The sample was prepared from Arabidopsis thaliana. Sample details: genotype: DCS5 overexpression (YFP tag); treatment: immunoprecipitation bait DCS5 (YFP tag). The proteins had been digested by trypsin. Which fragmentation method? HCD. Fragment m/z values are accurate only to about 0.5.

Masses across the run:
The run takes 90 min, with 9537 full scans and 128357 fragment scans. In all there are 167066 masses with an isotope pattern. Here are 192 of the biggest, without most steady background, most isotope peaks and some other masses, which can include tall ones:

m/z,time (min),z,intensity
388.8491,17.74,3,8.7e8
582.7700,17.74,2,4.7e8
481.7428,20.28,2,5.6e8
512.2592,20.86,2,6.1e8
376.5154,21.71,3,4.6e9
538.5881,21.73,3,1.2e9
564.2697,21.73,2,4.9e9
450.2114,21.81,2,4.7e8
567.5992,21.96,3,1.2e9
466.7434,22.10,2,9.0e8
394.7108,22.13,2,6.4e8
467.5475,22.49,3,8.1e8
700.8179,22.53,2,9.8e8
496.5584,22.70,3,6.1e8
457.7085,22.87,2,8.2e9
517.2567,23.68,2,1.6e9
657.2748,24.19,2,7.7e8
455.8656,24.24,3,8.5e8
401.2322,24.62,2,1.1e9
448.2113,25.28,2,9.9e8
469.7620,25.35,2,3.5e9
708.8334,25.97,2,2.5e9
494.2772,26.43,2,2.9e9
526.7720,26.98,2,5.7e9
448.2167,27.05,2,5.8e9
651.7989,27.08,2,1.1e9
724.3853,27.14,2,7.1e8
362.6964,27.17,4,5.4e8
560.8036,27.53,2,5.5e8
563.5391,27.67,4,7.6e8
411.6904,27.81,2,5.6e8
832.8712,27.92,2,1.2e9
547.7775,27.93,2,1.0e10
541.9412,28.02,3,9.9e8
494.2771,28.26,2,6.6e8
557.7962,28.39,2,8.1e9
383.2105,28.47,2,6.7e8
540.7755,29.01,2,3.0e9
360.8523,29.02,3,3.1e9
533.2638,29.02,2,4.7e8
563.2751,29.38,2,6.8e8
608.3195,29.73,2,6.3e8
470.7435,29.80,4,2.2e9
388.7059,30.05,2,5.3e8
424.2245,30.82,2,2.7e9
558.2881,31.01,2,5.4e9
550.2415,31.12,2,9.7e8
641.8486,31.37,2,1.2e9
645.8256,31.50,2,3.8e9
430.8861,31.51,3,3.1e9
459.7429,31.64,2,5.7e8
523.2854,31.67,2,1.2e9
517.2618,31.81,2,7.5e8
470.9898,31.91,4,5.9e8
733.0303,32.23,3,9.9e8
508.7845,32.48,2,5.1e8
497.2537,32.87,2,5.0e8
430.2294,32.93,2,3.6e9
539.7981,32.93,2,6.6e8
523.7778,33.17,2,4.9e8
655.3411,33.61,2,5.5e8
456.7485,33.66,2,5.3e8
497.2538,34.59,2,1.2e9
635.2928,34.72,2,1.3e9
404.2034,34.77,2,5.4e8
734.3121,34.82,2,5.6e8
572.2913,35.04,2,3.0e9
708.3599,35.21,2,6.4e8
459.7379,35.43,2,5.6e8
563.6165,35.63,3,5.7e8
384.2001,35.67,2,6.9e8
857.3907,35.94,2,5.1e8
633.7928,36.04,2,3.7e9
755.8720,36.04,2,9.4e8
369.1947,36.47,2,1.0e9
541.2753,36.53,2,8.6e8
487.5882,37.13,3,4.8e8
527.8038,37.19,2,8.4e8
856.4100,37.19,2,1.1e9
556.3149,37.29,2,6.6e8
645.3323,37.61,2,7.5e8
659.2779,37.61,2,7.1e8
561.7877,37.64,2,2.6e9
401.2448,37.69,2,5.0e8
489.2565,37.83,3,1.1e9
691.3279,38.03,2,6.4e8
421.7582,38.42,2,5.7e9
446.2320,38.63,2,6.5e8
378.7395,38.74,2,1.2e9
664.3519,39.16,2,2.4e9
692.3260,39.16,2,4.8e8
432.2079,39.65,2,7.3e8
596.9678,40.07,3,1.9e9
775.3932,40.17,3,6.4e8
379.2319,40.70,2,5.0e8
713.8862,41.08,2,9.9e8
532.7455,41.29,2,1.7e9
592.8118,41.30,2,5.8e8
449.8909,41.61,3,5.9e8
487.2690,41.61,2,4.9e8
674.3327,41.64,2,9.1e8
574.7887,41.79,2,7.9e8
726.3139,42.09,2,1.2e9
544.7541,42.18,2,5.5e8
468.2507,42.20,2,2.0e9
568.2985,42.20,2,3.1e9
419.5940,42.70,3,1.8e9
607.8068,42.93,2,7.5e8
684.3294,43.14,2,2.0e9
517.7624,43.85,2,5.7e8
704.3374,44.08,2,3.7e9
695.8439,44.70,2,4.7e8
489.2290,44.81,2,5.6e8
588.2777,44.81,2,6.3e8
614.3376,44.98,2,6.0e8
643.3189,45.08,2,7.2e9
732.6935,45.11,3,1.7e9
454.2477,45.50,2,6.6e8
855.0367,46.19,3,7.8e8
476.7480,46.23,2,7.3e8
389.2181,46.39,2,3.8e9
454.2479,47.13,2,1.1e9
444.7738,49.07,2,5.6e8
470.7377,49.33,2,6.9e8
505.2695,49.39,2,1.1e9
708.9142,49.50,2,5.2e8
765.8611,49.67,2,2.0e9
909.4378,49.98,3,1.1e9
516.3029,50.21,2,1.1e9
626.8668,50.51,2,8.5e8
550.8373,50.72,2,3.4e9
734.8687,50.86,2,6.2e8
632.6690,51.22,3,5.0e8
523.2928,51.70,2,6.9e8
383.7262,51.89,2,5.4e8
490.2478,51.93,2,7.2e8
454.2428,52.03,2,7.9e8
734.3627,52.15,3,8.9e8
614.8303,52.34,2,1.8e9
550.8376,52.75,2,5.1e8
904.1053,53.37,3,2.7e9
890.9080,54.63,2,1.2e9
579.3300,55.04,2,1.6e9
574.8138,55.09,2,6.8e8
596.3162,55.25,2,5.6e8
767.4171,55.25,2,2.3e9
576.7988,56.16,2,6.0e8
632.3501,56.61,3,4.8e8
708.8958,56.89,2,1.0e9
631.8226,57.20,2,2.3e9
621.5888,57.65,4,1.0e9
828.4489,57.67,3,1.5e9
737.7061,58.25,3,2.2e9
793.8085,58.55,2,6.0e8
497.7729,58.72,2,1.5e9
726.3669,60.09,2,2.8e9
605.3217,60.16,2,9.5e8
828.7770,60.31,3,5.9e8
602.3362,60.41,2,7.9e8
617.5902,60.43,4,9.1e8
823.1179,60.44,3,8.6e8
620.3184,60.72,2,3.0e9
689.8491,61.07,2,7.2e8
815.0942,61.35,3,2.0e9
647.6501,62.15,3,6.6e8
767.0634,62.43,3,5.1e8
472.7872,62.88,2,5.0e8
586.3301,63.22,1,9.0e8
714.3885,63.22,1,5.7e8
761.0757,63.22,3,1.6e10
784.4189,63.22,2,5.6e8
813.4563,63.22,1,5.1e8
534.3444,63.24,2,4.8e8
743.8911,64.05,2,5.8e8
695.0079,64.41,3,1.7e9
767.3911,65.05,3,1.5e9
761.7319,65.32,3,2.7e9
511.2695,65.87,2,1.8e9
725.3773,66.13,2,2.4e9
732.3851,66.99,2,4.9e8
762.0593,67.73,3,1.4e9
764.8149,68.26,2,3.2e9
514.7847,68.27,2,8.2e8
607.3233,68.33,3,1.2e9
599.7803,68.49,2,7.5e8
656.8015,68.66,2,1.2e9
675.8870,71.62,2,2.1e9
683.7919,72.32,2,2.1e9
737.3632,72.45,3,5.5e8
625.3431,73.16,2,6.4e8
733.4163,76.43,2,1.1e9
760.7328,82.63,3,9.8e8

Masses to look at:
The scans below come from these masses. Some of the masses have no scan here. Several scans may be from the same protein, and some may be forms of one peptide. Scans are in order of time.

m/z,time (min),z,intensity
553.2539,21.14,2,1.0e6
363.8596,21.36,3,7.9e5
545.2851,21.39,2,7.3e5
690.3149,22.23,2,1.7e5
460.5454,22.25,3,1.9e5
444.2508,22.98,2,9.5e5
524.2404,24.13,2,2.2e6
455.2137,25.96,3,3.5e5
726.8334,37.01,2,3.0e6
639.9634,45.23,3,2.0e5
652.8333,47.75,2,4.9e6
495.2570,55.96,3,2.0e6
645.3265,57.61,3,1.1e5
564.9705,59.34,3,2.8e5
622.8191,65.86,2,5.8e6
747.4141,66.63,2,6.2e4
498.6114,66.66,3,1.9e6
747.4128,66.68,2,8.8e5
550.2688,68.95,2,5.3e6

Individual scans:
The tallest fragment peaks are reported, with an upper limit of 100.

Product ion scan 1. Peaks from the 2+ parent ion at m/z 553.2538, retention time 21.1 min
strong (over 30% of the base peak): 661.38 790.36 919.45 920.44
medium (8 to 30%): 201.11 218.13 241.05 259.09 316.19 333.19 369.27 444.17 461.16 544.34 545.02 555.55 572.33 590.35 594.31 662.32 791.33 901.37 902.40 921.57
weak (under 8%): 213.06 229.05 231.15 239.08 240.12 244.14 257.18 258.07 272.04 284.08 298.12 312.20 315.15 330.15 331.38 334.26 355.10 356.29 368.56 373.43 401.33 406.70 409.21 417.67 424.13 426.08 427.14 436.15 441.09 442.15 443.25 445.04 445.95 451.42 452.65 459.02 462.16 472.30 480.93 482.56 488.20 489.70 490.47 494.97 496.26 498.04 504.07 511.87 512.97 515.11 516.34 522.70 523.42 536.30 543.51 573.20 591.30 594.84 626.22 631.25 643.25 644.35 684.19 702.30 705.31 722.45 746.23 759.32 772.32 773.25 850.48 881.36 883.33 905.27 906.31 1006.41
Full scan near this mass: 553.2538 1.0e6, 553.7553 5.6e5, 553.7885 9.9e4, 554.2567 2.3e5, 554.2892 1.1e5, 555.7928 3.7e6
Ranking:
1. SVEEAEQDAK - 99%
Protein: RAN GTPase-activating protein 1 (RANGAP1, Q9LE82)
Annotated peaks:
  919.45 y8
  661.38 y6
  920.44 y8 M+1
  790.36 y7
  590.35 y5
  791.33 y7 M+1
  901.37 y8-H2O
  461.16 y4
  218.13 y2
  333.19 y3
  444.17 y4-NH3
  662.32 y6 M+1
  544.34 prec-H2O 2+
  201.11 y2-NH3
  572.33 y5-H2O
  316.19 b3
  772.32 y7-H2O
  591.30 y5 M+1
  427.14 b4-H2O
  443.25 y4-H2O
  462.16 y4 M+1
  516.34 b5
  315.15 y3-H2O
  298.12 b3-H2O

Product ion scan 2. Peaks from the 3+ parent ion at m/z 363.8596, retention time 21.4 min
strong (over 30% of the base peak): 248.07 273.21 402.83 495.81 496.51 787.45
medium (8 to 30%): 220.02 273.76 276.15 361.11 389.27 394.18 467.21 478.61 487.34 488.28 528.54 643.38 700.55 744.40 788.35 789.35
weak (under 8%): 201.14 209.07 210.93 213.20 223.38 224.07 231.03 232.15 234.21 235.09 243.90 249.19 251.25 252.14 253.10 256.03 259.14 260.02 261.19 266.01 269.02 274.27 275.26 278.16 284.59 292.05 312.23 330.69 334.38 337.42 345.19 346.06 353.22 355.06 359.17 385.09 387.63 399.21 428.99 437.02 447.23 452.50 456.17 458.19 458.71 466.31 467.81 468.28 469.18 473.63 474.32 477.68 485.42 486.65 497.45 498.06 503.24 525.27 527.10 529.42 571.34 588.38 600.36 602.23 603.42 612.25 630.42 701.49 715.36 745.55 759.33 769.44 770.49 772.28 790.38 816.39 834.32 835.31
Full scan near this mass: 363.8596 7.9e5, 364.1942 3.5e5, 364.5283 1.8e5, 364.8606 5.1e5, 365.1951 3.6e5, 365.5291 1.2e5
Ranking:
1. VGESGDRLTR - 99%
Protein: Large ribosomal subunit protein uL5z (RPL11A, P42795) (or a close relative)
Annotated peaks:
  495.81 y9 2+
  402.83 y7 2+
  273.21 b6 2+
  467.21 y8 2+
  389.27 y3
  276.15 y2
  643.38 y5-NH3

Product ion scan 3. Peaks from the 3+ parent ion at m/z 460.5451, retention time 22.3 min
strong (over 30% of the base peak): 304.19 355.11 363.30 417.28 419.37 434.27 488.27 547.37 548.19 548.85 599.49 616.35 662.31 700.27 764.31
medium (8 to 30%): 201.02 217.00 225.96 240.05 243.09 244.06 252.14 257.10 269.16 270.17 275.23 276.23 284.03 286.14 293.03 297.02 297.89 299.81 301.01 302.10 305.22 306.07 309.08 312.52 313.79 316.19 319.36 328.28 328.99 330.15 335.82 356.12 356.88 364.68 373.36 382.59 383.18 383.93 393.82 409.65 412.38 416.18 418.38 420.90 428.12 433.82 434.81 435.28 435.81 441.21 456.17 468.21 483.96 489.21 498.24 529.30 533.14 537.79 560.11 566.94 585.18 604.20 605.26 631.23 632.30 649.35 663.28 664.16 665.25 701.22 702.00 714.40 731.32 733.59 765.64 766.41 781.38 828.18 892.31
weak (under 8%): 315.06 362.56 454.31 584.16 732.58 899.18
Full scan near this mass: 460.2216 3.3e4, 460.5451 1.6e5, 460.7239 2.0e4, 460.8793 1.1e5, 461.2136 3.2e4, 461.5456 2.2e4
Ranking:
1. RM(+15.99)DETDQAIER - 99%
Protein: Novel plant SNARE 13 (NPSN13, Q9LRP1) (or a close relative)
Annotated peaks:
  417.28 y3
  488.27 y4
  548.19 b4
  304.19 y2 or b2
  616.35 y5
  764.31 b6
  418.38 y3 M+1
  649.35 b5
  286.14 b2-H2O or y2-H2O
  489.21 y4 M+1
  892.31 b7
  731.32 y6

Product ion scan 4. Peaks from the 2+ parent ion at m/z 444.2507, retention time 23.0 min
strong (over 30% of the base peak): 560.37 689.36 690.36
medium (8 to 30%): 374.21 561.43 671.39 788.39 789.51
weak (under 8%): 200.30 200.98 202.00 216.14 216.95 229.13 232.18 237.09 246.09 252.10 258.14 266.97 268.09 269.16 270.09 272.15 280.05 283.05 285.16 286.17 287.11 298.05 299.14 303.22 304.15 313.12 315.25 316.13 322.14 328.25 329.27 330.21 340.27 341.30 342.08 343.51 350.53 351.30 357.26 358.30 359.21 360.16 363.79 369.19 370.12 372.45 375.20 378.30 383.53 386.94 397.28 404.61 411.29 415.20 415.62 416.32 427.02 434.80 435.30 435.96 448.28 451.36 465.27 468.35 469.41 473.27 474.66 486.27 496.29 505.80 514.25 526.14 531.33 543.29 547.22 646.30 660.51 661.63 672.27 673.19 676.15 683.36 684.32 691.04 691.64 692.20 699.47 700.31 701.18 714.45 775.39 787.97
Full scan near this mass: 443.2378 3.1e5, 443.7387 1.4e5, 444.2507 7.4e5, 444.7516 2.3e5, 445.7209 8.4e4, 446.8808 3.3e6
Ranking:
1. VVESVAQR - 99%
Protein: EF-hand domain-containing protein (AXX17_At4g44130, A0A178V2T0)
Annotated peaks:
  689.36 y6
  560.37 y5
  690.36 y6 M+1
  788.39 y7
  374.21 y3
  561.43 y5 M+1
  789.51 y7 M+1
  671.39 y6-H2O
  473.27 y4
  286.17 y2-NH3
  303.22 y2
  328.25 b3
  375.20 y3 M+1
  543.29 y5-NH3
  397.28 b4-H2O

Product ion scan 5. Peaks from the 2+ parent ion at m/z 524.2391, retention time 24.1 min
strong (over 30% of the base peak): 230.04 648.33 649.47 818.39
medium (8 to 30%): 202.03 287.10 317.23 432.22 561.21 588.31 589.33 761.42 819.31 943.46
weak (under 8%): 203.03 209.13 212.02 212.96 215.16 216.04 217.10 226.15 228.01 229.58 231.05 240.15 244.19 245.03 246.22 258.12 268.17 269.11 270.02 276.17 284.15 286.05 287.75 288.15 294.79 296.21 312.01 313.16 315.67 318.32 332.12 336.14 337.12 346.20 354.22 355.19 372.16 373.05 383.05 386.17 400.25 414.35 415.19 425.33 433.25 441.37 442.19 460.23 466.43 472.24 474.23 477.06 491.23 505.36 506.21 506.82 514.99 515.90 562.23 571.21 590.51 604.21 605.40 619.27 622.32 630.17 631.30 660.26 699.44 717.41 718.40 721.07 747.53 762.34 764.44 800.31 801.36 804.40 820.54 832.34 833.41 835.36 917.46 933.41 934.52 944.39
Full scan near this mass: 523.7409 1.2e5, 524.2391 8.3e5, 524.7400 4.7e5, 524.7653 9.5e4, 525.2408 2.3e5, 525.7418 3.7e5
Ranking:
1. NDGISEDAAR - 99%
Protein: RAN GTPase-activating protein 1 (RANGAP1, Q9LE82)
Annotated peaks:
  648.33 y6
  230.04 b2
  818.39 y8
  649.47 y6 M+1
  287.10 b3
  588.31 a6
  819.31 y8 M+1
  317.23 y3
  561.21 y5
  432.22 y4
  761.42 y7
  202.03 a2
  933.41 y9
  212.96 b2-NH3
  270.02 b3-NH3
  562.23 y5 M+1
  631.30 y6-NH3
  934.52 y9 M+1
  762.34 y7 M+1
  400.25 b4
  433.25 y4 M+1
  212.02 b2-H2O
  415.19 y4-NH3

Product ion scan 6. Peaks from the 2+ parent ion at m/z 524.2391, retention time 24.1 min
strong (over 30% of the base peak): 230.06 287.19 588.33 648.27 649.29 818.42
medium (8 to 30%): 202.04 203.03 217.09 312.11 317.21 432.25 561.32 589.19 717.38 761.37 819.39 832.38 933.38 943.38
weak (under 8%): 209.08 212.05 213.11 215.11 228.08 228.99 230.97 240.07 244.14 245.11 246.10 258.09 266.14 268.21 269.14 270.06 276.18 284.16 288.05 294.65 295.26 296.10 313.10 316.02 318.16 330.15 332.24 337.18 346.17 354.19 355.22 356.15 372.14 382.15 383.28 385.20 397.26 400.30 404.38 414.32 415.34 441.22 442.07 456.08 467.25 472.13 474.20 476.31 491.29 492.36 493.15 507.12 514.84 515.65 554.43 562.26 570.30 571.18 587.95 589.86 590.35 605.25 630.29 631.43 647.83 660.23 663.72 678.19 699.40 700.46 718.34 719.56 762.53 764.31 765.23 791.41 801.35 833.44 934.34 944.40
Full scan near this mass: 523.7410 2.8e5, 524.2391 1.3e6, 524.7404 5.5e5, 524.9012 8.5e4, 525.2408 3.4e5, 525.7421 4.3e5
The same precursor as scan 5 and at about the same time. The peaks in common include that scan's b4, y3, y4, y5, y6, y7, y8 and y9.
Ranking:
1. NDGISEDAAR - 99%
Protein: RAN GTPase-activating protein 1 (RANGAP1, Q9LE82)
Annotated peaks:
  648.27 y6
  588.33 a6
  230.06 b2
  649.29 y6 M+1
  818.42 y8
  287.19 b3
  819.39 y8 M+1
  317.21 y3
  761.37 y7
  561.32 y5
  202.04 a2
  432.25 y4
  933.38 y9
  762.53 y7 M+1
  213.11 b2-NH3
  270.06 b3-NH3
  212.05 b2-H2O
  630.29 y6-H2O
  934.34 y9 M+1
  562.26 y5 M+1
  400.30 b4
  801.35 y8-NH3
  382.15 b4-H2O

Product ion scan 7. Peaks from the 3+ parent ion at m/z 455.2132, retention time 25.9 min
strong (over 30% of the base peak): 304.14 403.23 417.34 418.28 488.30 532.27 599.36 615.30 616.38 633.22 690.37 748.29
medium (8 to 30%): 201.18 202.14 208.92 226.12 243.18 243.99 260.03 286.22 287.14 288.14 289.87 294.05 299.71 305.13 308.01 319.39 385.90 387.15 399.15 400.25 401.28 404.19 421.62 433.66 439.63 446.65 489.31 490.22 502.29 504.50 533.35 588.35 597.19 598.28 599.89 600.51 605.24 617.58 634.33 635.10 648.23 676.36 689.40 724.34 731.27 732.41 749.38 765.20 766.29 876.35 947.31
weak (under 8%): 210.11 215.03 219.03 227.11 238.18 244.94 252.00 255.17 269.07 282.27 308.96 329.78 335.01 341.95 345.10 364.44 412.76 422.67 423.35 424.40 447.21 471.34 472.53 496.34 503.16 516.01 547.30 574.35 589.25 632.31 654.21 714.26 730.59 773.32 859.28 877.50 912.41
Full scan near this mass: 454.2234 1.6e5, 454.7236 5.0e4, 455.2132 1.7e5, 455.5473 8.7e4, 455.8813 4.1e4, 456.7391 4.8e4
Against scan 3, this peptide measures about 16.00 Da lighter. Recurring here: scan 3's y3, y4 and y5. Shifted by that mass: that scan's b4 to 532.27, b5 to 633.22, b6 to 748.29, b7 to 876.35.
Ranking:
1. RMDETDQAIER - 99%
Protein: Novel plant SNARE 13 (NPSN13, Q9LRP1) (or a close relative)
Annotated peaks:
  488.30 y4
  403.23 b3
  417.34 y3
  532.27 b4
  616.38 y5
  304.14 y2
  748.29 b6
  615.30 b5-H2O
  633.22 b5
  489.31 y4 M+1
  749.38 b6 M+1
  400.25 y3-NH3
  287.14 y2-NH3
  876.35 b7
  634.33 b5 M+1
  617.58 y5 M+1
  404.19 b3 M+1
  947.31 b8
  533.35 b4 M+1
  401.28 y3-NH3 M+1
  877.50 b7 M+1

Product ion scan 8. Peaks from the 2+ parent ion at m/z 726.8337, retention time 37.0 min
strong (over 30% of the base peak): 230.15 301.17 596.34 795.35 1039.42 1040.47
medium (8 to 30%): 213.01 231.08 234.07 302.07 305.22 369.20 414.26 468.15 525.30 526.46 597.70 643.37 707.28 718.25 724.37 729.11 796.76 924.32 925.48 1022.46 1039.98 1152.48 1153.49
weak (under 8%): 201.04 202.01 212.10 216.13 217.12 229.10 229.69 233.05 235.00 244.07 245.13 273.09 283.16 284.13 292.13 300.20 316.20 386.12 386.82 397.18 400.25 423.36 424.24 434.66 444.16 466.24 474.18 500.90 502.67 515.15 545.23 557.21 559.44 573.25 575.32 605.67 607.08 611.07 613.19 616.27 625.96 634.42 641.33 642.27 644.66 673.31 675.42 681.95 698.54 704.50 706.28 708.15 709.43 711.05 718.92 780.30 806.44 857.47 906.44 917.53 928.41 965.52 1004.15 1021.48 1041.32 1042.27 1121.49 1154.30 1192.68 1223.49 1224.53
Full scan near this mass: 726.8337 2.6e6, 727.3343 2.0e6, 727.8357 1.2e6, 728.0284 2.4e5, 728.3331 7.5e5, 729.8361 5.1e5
Ranking:
1. DNAIDEAQAGYASK - 99%
Protein: DNA gyrase subunit B, mitochondrial (GYRBM, Q94BZ7)
Annotated peaks:
  230.15 b2
  301.17 b3
  1039.42 y10
  596.34 y6
  795.35 y8
  1152.48 y11
  525.30 y5
  924.32 y9
  724.37 y7
  234.07 y2
  1153.49 y11 M+1
  305.22 y3
  707.28 y7-NH3
  414.26 b4
  526.46 y5 M+1
  729.11 b7
  213.01 b2-NH3
  468.15 y4
  925.48 y9 M+1
  1022.46 y10-NH3
  283.16 b3-H2O
  1223.49 y12
  212.10 b2-H2O
  202.01 a2
  273.09 a3
  906.44 y9-H2O
  1021.48 y10-H2O
  706.28 y7-H2O
  216.13 y2-H2O
  641.33 b6-NH3
  1224.53 y12 M+1
  397.18 b4-NH3
  386.12 a4
  928.41 b9
  708.15 y7-NH3 M+1
  857.47 b8

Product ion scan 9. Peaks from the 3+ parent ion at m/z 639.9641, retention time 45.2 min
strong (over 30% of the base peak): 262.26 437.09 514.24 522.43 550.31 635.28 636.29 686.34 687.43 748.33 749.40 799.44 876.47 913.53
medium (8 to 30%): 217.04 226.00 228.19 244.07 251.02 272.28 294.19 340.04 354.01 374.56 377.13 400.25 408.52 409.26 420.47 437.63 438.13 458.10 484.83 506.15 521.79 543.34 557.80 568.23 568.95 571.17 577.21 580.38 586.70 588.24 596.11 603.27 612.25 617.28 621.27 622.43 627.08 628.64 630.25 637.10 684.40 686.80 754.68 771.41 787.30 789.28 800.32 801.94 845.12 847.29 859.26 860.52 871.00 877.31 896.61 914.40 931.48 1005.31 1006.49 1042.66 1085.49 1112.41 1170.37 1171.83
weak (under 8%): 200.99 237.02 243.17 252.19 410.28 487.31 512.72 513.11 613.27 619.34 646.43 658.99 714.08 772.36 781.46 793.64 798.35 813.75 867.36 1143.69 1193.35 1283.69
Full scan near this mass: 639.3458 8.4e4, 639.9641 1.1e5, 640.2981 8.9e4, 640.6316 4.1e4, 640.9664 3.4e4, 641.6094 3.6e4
Ranking:
1. DREIDGLNEQLEEDSR - 99%
Protein: hypothetical protein (At1g80940, A0A7G2E4K0)
Annotated peaks:
  635.28 y5
  748.33 y6
  799.44 b7
  262.26 y2
  913.53 b8
  686.34 b6
  636.29 y5 M+1
  876.47 y7
  749.40 y6 M+1
  514.24 b4
  800.32 b7 M+1
  506.15 y4
  377.13 y3
  1005.31 y8
  521.79 b9 2+
  914.40 b8 M+1
  1042.66 b9
  244.07 a2 or y2-H2O
  400.25 b7 2+
  617.28 y5-H2O or y10 2+
  877.31 y7 M+1
  771.41 b13 2+ or a7
  1170.37 b10
  272.28 b2
  612.25 b5-NH3
  1283.69 b11
  781.46 b7-H2O
  512.72 b9-H2O 2+

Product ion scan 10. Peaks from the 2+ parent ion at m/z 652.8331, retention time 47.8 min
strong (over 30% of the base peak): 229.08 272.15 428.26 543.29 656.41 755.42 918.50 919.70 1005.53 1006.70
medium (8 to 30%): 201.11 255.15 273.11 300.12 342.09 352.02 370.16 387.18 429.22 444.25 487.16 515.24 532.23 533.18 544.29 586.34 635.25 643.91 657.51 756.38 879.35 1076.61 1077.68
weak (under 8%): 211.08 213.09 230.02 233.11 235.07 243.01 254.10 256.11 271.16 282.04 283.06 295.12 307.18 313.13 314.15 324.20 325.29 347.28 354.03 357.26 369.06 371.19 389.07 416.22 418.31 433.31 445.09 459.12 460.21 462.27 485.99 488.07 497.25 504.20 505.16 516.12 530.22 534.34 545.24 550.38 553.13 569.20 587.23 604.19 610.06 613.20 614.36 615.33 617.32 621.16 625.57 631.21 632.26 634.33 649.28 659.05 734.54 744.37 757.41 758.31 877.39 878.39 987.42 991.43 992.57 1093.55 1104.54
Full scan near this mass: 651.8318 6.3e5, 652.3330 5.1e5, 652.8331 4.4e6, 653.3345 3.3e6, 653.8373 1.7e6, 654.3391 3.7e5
Ranking: no reliable match

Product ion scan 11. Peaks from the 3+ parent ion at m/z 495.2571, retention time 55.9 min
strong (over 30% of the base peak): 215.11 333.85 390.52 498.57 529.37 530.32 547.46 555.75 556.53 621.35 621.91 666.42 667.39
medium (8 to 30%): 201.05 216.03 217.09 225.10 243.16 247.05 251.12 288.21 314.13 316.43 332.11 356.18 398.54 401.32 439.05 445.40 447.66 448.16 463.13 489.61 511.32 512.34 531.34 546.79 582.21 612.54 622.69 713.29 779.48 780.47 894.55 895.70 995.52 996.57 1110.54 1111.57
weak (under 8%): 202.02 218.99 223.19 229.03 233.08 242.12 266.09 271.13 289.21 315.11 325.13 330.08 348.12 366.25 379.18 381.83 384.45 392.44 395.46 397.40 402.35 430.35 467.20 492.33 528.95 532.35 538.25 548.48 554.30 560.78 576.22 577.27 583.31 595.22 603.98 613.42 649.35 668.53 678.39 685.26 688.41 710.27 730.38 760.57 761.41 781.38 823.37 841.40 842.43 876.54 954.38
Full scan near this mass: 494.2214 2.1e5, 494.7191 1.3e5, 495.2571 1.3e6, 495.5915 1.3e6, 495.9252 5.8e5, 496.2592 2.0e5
Ranking:
1. ELMDTDLHQIIR - 99%
Protein: Mitogen-activated protein kinase 4 (MPK4, Q39024) (or a close relative)
Annotated peaks:
  666.42 y5
  555.75 y9 2+
  215.11 a2
  498.57 y8 2+
  529.37 y4
  333.85 y5 2+
  390.52 y6 2+
  621.35 y10 2+
  667.39 y5 M+1
  530.32 y4 M+1
  546.79 y9-H2O 2+
  779.48 y6
  894.55 y7
  401.32 y3
  612.54 y10-H2O 2+
  288.21 y2
  895.70 y7 M+1
  780.47 y6 M+1
  1110.54 y9
  243.16 b2
  995.52 y8
  447.66 y7 2+
  512.34 y4-NH3
  225.10 b2-H2O
  356.18 b3-H2O
  996.57 y8 M+1
  1111.57 y9 M+1
  511.32 y4-H2O
  402.35 y3 M+1
  649.35 y5-NH3
  876.54 y7-H2O

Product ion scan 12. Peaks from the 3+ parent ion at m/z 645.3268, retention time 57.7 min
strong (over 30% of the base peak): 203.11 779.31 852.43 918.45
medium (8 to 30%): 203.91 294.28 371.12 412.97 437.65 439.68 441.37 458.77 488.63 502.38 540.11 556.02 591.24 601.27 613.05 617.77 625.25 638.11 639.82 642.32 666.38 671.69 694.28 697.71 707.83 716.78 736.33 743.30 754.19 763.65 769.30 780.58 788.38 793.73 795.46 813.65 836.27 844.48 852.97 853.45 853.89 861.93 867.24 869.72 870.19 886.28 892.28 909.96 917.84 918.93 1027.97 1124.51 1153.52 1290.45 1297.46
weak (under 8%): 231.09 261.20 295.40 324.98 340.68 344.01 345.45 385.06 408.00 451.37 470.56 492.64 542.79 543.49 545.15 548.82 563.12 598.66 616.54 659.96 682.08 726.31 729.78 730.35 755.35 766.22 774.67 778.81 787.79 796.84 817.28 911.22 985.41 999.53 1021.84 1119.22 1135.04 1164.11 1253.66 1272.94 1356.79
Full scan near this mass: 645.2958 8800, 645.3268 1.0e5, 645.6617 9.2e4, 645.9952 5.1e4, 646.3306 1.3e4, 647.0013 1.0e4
Ranking:
1. VMEERPLENGLDSGIFK - 99%
Protein: hypothetical protein (At3g18580, A0A384L859)
Annotated peaks:
  852.43 y15 2+
  918.45 y16 2+
  779.31 y7
  203.11 a2
  294.28 y2
  666.38 y6
  836.27 y8
  736.33 b13 2+
  540.11 y10 2+
  788.38 y14 2+
  231.09 b2
  492.64 b8 2+

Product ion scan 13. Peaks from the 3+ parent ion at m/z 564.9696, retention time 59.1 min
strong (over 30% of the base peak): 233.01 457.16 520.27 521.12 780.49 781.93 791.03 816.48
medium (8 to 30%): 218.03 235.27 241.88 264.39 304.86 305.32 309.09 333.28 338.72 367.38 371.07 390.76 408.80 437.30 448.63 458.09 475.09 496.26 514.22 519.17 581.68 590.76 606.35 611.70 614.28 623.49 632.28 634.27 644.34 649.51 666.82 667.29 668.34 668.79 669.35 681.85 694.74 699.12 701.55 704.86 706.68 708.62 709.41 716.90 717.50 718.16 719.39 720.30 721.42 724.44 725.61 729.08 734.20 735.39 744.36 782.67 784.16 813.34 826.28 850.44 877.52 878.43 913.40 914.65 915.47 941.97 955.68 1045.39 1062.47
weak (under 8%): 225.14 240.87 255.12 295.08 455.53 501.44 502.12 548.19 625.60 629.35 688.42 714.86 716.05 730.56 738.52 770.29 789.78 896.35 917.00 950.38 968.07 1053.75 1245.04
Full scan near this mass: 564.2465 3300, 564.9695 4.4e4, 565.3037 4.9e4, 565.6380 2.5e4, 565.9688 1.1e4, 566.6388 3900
Ranking:
1. LFTRFDPPSIVDSAK - 99%
Protein: CASP-like protein 2A1 (At1g17200, Q8VZQ3)
Annotated peaks:
  780.49 b6
  816.48 y8
  457.16 y9 2+
  233.01 a2
  877.52 b7
  408.80 y8 2+
  519.17 y5
  719.39 y7
  716.90 y13 2+
  390.76 b6 2+
  913.40 y9
  218.03 y2
  878.43 b7 M+1
  632.28 y6
  333.28 b5 2+
  305.32 y3
  738.52 b13 2+

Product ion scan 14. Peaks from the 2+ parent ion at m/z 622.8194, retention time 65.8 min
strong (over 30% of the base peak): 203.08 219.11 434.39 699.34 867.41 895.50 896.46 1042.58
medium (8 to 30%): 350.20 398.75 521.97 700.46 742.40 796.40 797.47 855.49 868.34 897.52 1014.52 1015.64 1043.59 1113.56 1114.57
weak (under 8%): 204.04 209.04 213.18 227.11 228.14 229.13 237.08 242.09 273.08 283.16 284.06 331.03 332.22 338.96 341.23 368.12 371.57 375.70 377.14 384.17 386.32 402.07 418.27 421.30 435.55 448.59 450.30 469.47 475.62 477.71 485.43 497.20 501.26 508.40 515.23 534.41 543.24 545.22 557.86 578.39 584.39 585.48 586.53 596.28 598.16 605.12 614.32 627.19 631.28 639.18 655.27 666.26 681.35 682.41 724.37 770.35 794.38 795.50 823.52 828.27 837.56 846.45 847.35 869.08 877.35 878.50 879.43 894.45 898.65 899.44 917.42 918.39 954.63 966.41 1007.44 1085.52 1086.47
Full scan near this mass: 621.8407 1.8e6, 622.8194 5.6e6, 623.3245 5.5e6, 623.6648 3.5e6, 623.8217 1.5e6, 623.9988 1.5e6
Ranking:
1. TYRYDPVFAL - 99%
Protein: Protein THYLAKOID FORMATION 1, chloroplastic (THF1, Q9SKT0)
Annotated peaks:
  895.50 b7
  699.34 b5
  896.46 b7 M+1
  1042.58 b8
  203.08 y2
  700.46 b5 M+1
  398.75 b6 2+
  1014.52 a8
  796.40 b6
  1043.59 b8 M+1
  1113.56 b9
  521.97 b8 2+
  350.20 y3
  797.47 b6 M+1
  1114.57 b9 M+1
  682.41 b5-NH3
  681.35 b5-H2O
  878.50 b7-NH3
  237.08 a2
  584.39 b4
  421.30 b3
  877.35 b7-H2O

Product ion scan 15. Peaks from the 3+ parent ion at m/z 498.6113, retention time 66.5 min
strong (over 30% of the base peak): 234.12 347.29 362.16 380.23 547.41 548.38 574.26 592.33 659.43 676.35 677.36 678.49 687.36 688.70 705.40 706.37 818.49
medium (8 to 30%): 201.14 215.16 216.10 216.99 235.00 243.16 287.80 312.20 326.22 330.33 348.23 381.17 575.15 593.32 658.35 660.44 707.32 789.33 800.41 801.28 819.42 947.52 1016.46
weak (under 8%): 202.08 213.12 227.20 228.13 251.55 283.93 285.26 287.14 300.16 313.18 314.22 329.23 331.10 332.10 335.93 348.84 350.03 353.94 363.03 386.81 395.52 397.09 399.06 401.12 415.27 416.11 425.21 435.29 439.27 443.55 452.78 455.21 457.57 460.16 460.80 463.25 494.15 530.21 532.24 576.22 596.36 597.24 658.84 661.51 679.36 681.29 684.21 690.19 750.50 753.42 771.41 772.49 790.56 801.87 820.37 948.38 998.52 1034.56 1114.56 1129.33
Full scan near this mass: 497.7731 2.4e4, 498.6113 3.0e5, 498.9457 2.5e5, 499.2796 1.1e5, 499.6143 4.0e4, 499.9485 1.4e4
Ranking:
1. ELHPDILESIISK - 99%
Protein: DNA gyrase subunit B, mitochondrial (GYRBM, Q94BZ7)
Annotated peaks:
  705.40 b6
  676.35 y6
  234.12 y2
  547.41 y5
  592.33 b5
  574.26 b10 2+ or b5-H2O
  687.36 b6-H2O
  380.23 b3
  347.29 y3
  706.37 b6 M+1
  818.49 b7
  548.38 y5 M+1
  593.32 b5 M+1
  800.41 b7-H2O
  216.10 y2-H2O
  801.28 b7-H2O M+1
  215.16 a2
  819.42 b7 M+1
  381.17 b3 M+1
  947.52 b8
  243.16 b2
  1016.46 b9-H2O
  329.23 y3-H2O
  948.38 b8 M+1
  1034.56 b9

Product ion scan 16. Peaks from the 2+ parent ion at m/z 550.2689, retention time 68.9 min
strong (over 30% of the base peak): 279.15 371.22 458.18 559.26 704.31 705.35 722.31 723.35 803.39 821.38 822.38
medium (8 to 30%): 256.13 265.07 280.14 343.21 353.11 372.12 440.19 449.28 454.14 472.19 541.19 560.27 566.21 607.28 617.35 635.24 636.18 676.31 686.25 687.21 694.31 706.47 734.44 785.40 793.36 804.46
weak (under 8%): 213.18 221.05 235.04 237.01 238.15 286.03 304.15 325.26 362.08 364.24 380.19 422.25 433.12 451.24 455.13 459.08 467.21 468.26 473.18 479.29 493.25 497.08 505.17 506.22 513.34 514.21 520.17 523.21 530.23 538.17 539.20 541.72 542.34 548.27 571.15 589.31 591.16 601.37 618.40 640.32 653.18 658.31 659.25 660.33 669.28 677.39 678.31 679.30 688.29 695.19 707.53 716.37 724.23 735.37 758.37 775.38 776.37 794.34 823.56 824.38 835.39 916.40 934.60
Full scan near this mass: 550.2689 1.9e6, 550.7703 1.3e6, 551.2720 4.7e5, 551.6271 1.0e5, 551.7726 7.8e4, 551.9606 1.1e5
Ranking:
1. SPASDTYVIF - 99%
Protein: Nascent polypeptide-associated complex subunit alpha-like protein 1 (At3g12390, Q9LHG9) (or a close relative)
Annotated peaks:
  722.31 b7
  821.38 b8
  704.31 b7-H2O
  279.15 y2
  803.39 b8-H2O
  723.35 b7 M+1
  822.38 b8 M+1
  559.26 b6
  705.35 b7-H2O M+1
  458.18 b5
  694.31 a7
  804.46 b8-H2O M+1
  256.13 b3
  793.36 a8
  560.27 b6 M+1
  440.19 b5-H2O
  343.21 b4
  459.08 b5 M+1
  238.15 b3-H2O
  916.40 b9-H2O

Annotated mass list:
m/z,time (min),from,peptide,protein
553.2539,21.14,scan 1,SVEEAEQDAK,RANGAP1
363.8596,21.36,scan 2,VGESGDRLTR,RPL11A (or a close relative)
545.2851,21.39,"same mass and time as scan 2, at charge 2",VGESGDRLTR,RPL11A (or a close relative)
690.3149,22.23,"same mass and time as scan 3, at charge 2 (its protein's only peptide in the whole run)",RM(+15.99)DETDQAIER,NPSN13 (or a close relative) (rests on one peptide)
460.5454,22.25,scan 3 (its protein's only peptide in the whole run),RM(+15.99)DETDQAIER,NPSN13 (or a close relative) (rests on one peptide)
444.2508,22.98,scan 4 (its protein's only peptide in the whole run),VVESVAQR,EF-hand domain-containing protein (A0A178V2T0) (rests on one peptide)
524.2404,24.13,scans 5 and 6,NDGISEDAAR,RANGAP1
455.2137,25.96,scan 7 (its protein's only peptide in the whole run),RMDETDQAIER,NPSN13 (or a close relative) (rests on one peptide)
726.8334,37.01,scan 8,DNAIDEAQAGYASK,GYRBM
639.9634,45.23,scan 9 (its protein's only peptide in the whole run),DREIDGLNEQLEEDSR,hypothetical protein (A0A7G2E4K0) (rests on one peptide)
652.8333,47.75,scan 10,not assigned,-
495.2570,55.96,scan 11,ELMDTDLHQIIR,MPK4 (or a close relative)
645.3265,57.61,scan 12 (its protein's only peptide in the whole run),VMEERPLENGLDSGIFK,hypothetical protein (A0A384L859) (rests on one peptide)
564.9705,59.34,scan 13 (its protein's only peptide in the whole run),LFTRFDPPSIVDSAK,At1g17200 (rests on one peptide)
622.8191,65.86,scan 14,TYRYDPVFAL,THF1
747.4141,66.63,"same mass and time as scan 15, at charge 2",ELHPDILESIISK,GYRBM
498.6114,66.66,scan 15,ELHPDILESIISK,GYRBM
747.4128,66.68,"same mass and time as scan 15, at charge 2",ELHPDILESIISK,GYRBM
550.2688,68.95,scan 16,SPASDTYVIF,At3g12390 (or a close relative)

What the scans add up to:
- Scans 1, 5 and 6: 2 peptides of RAN GTPase-activating protein 1 (RANGAP1, Q9LE82). These scans cover residues 50-59 and 246-255 of its 535 residues.
- Scans 8 and 15: 2 peptides of DNA gyrase subunit B, mitochondrial (GYRBM, Q94BZ7). These scans cover residues 130-143 and 457-469 of its 732 residues.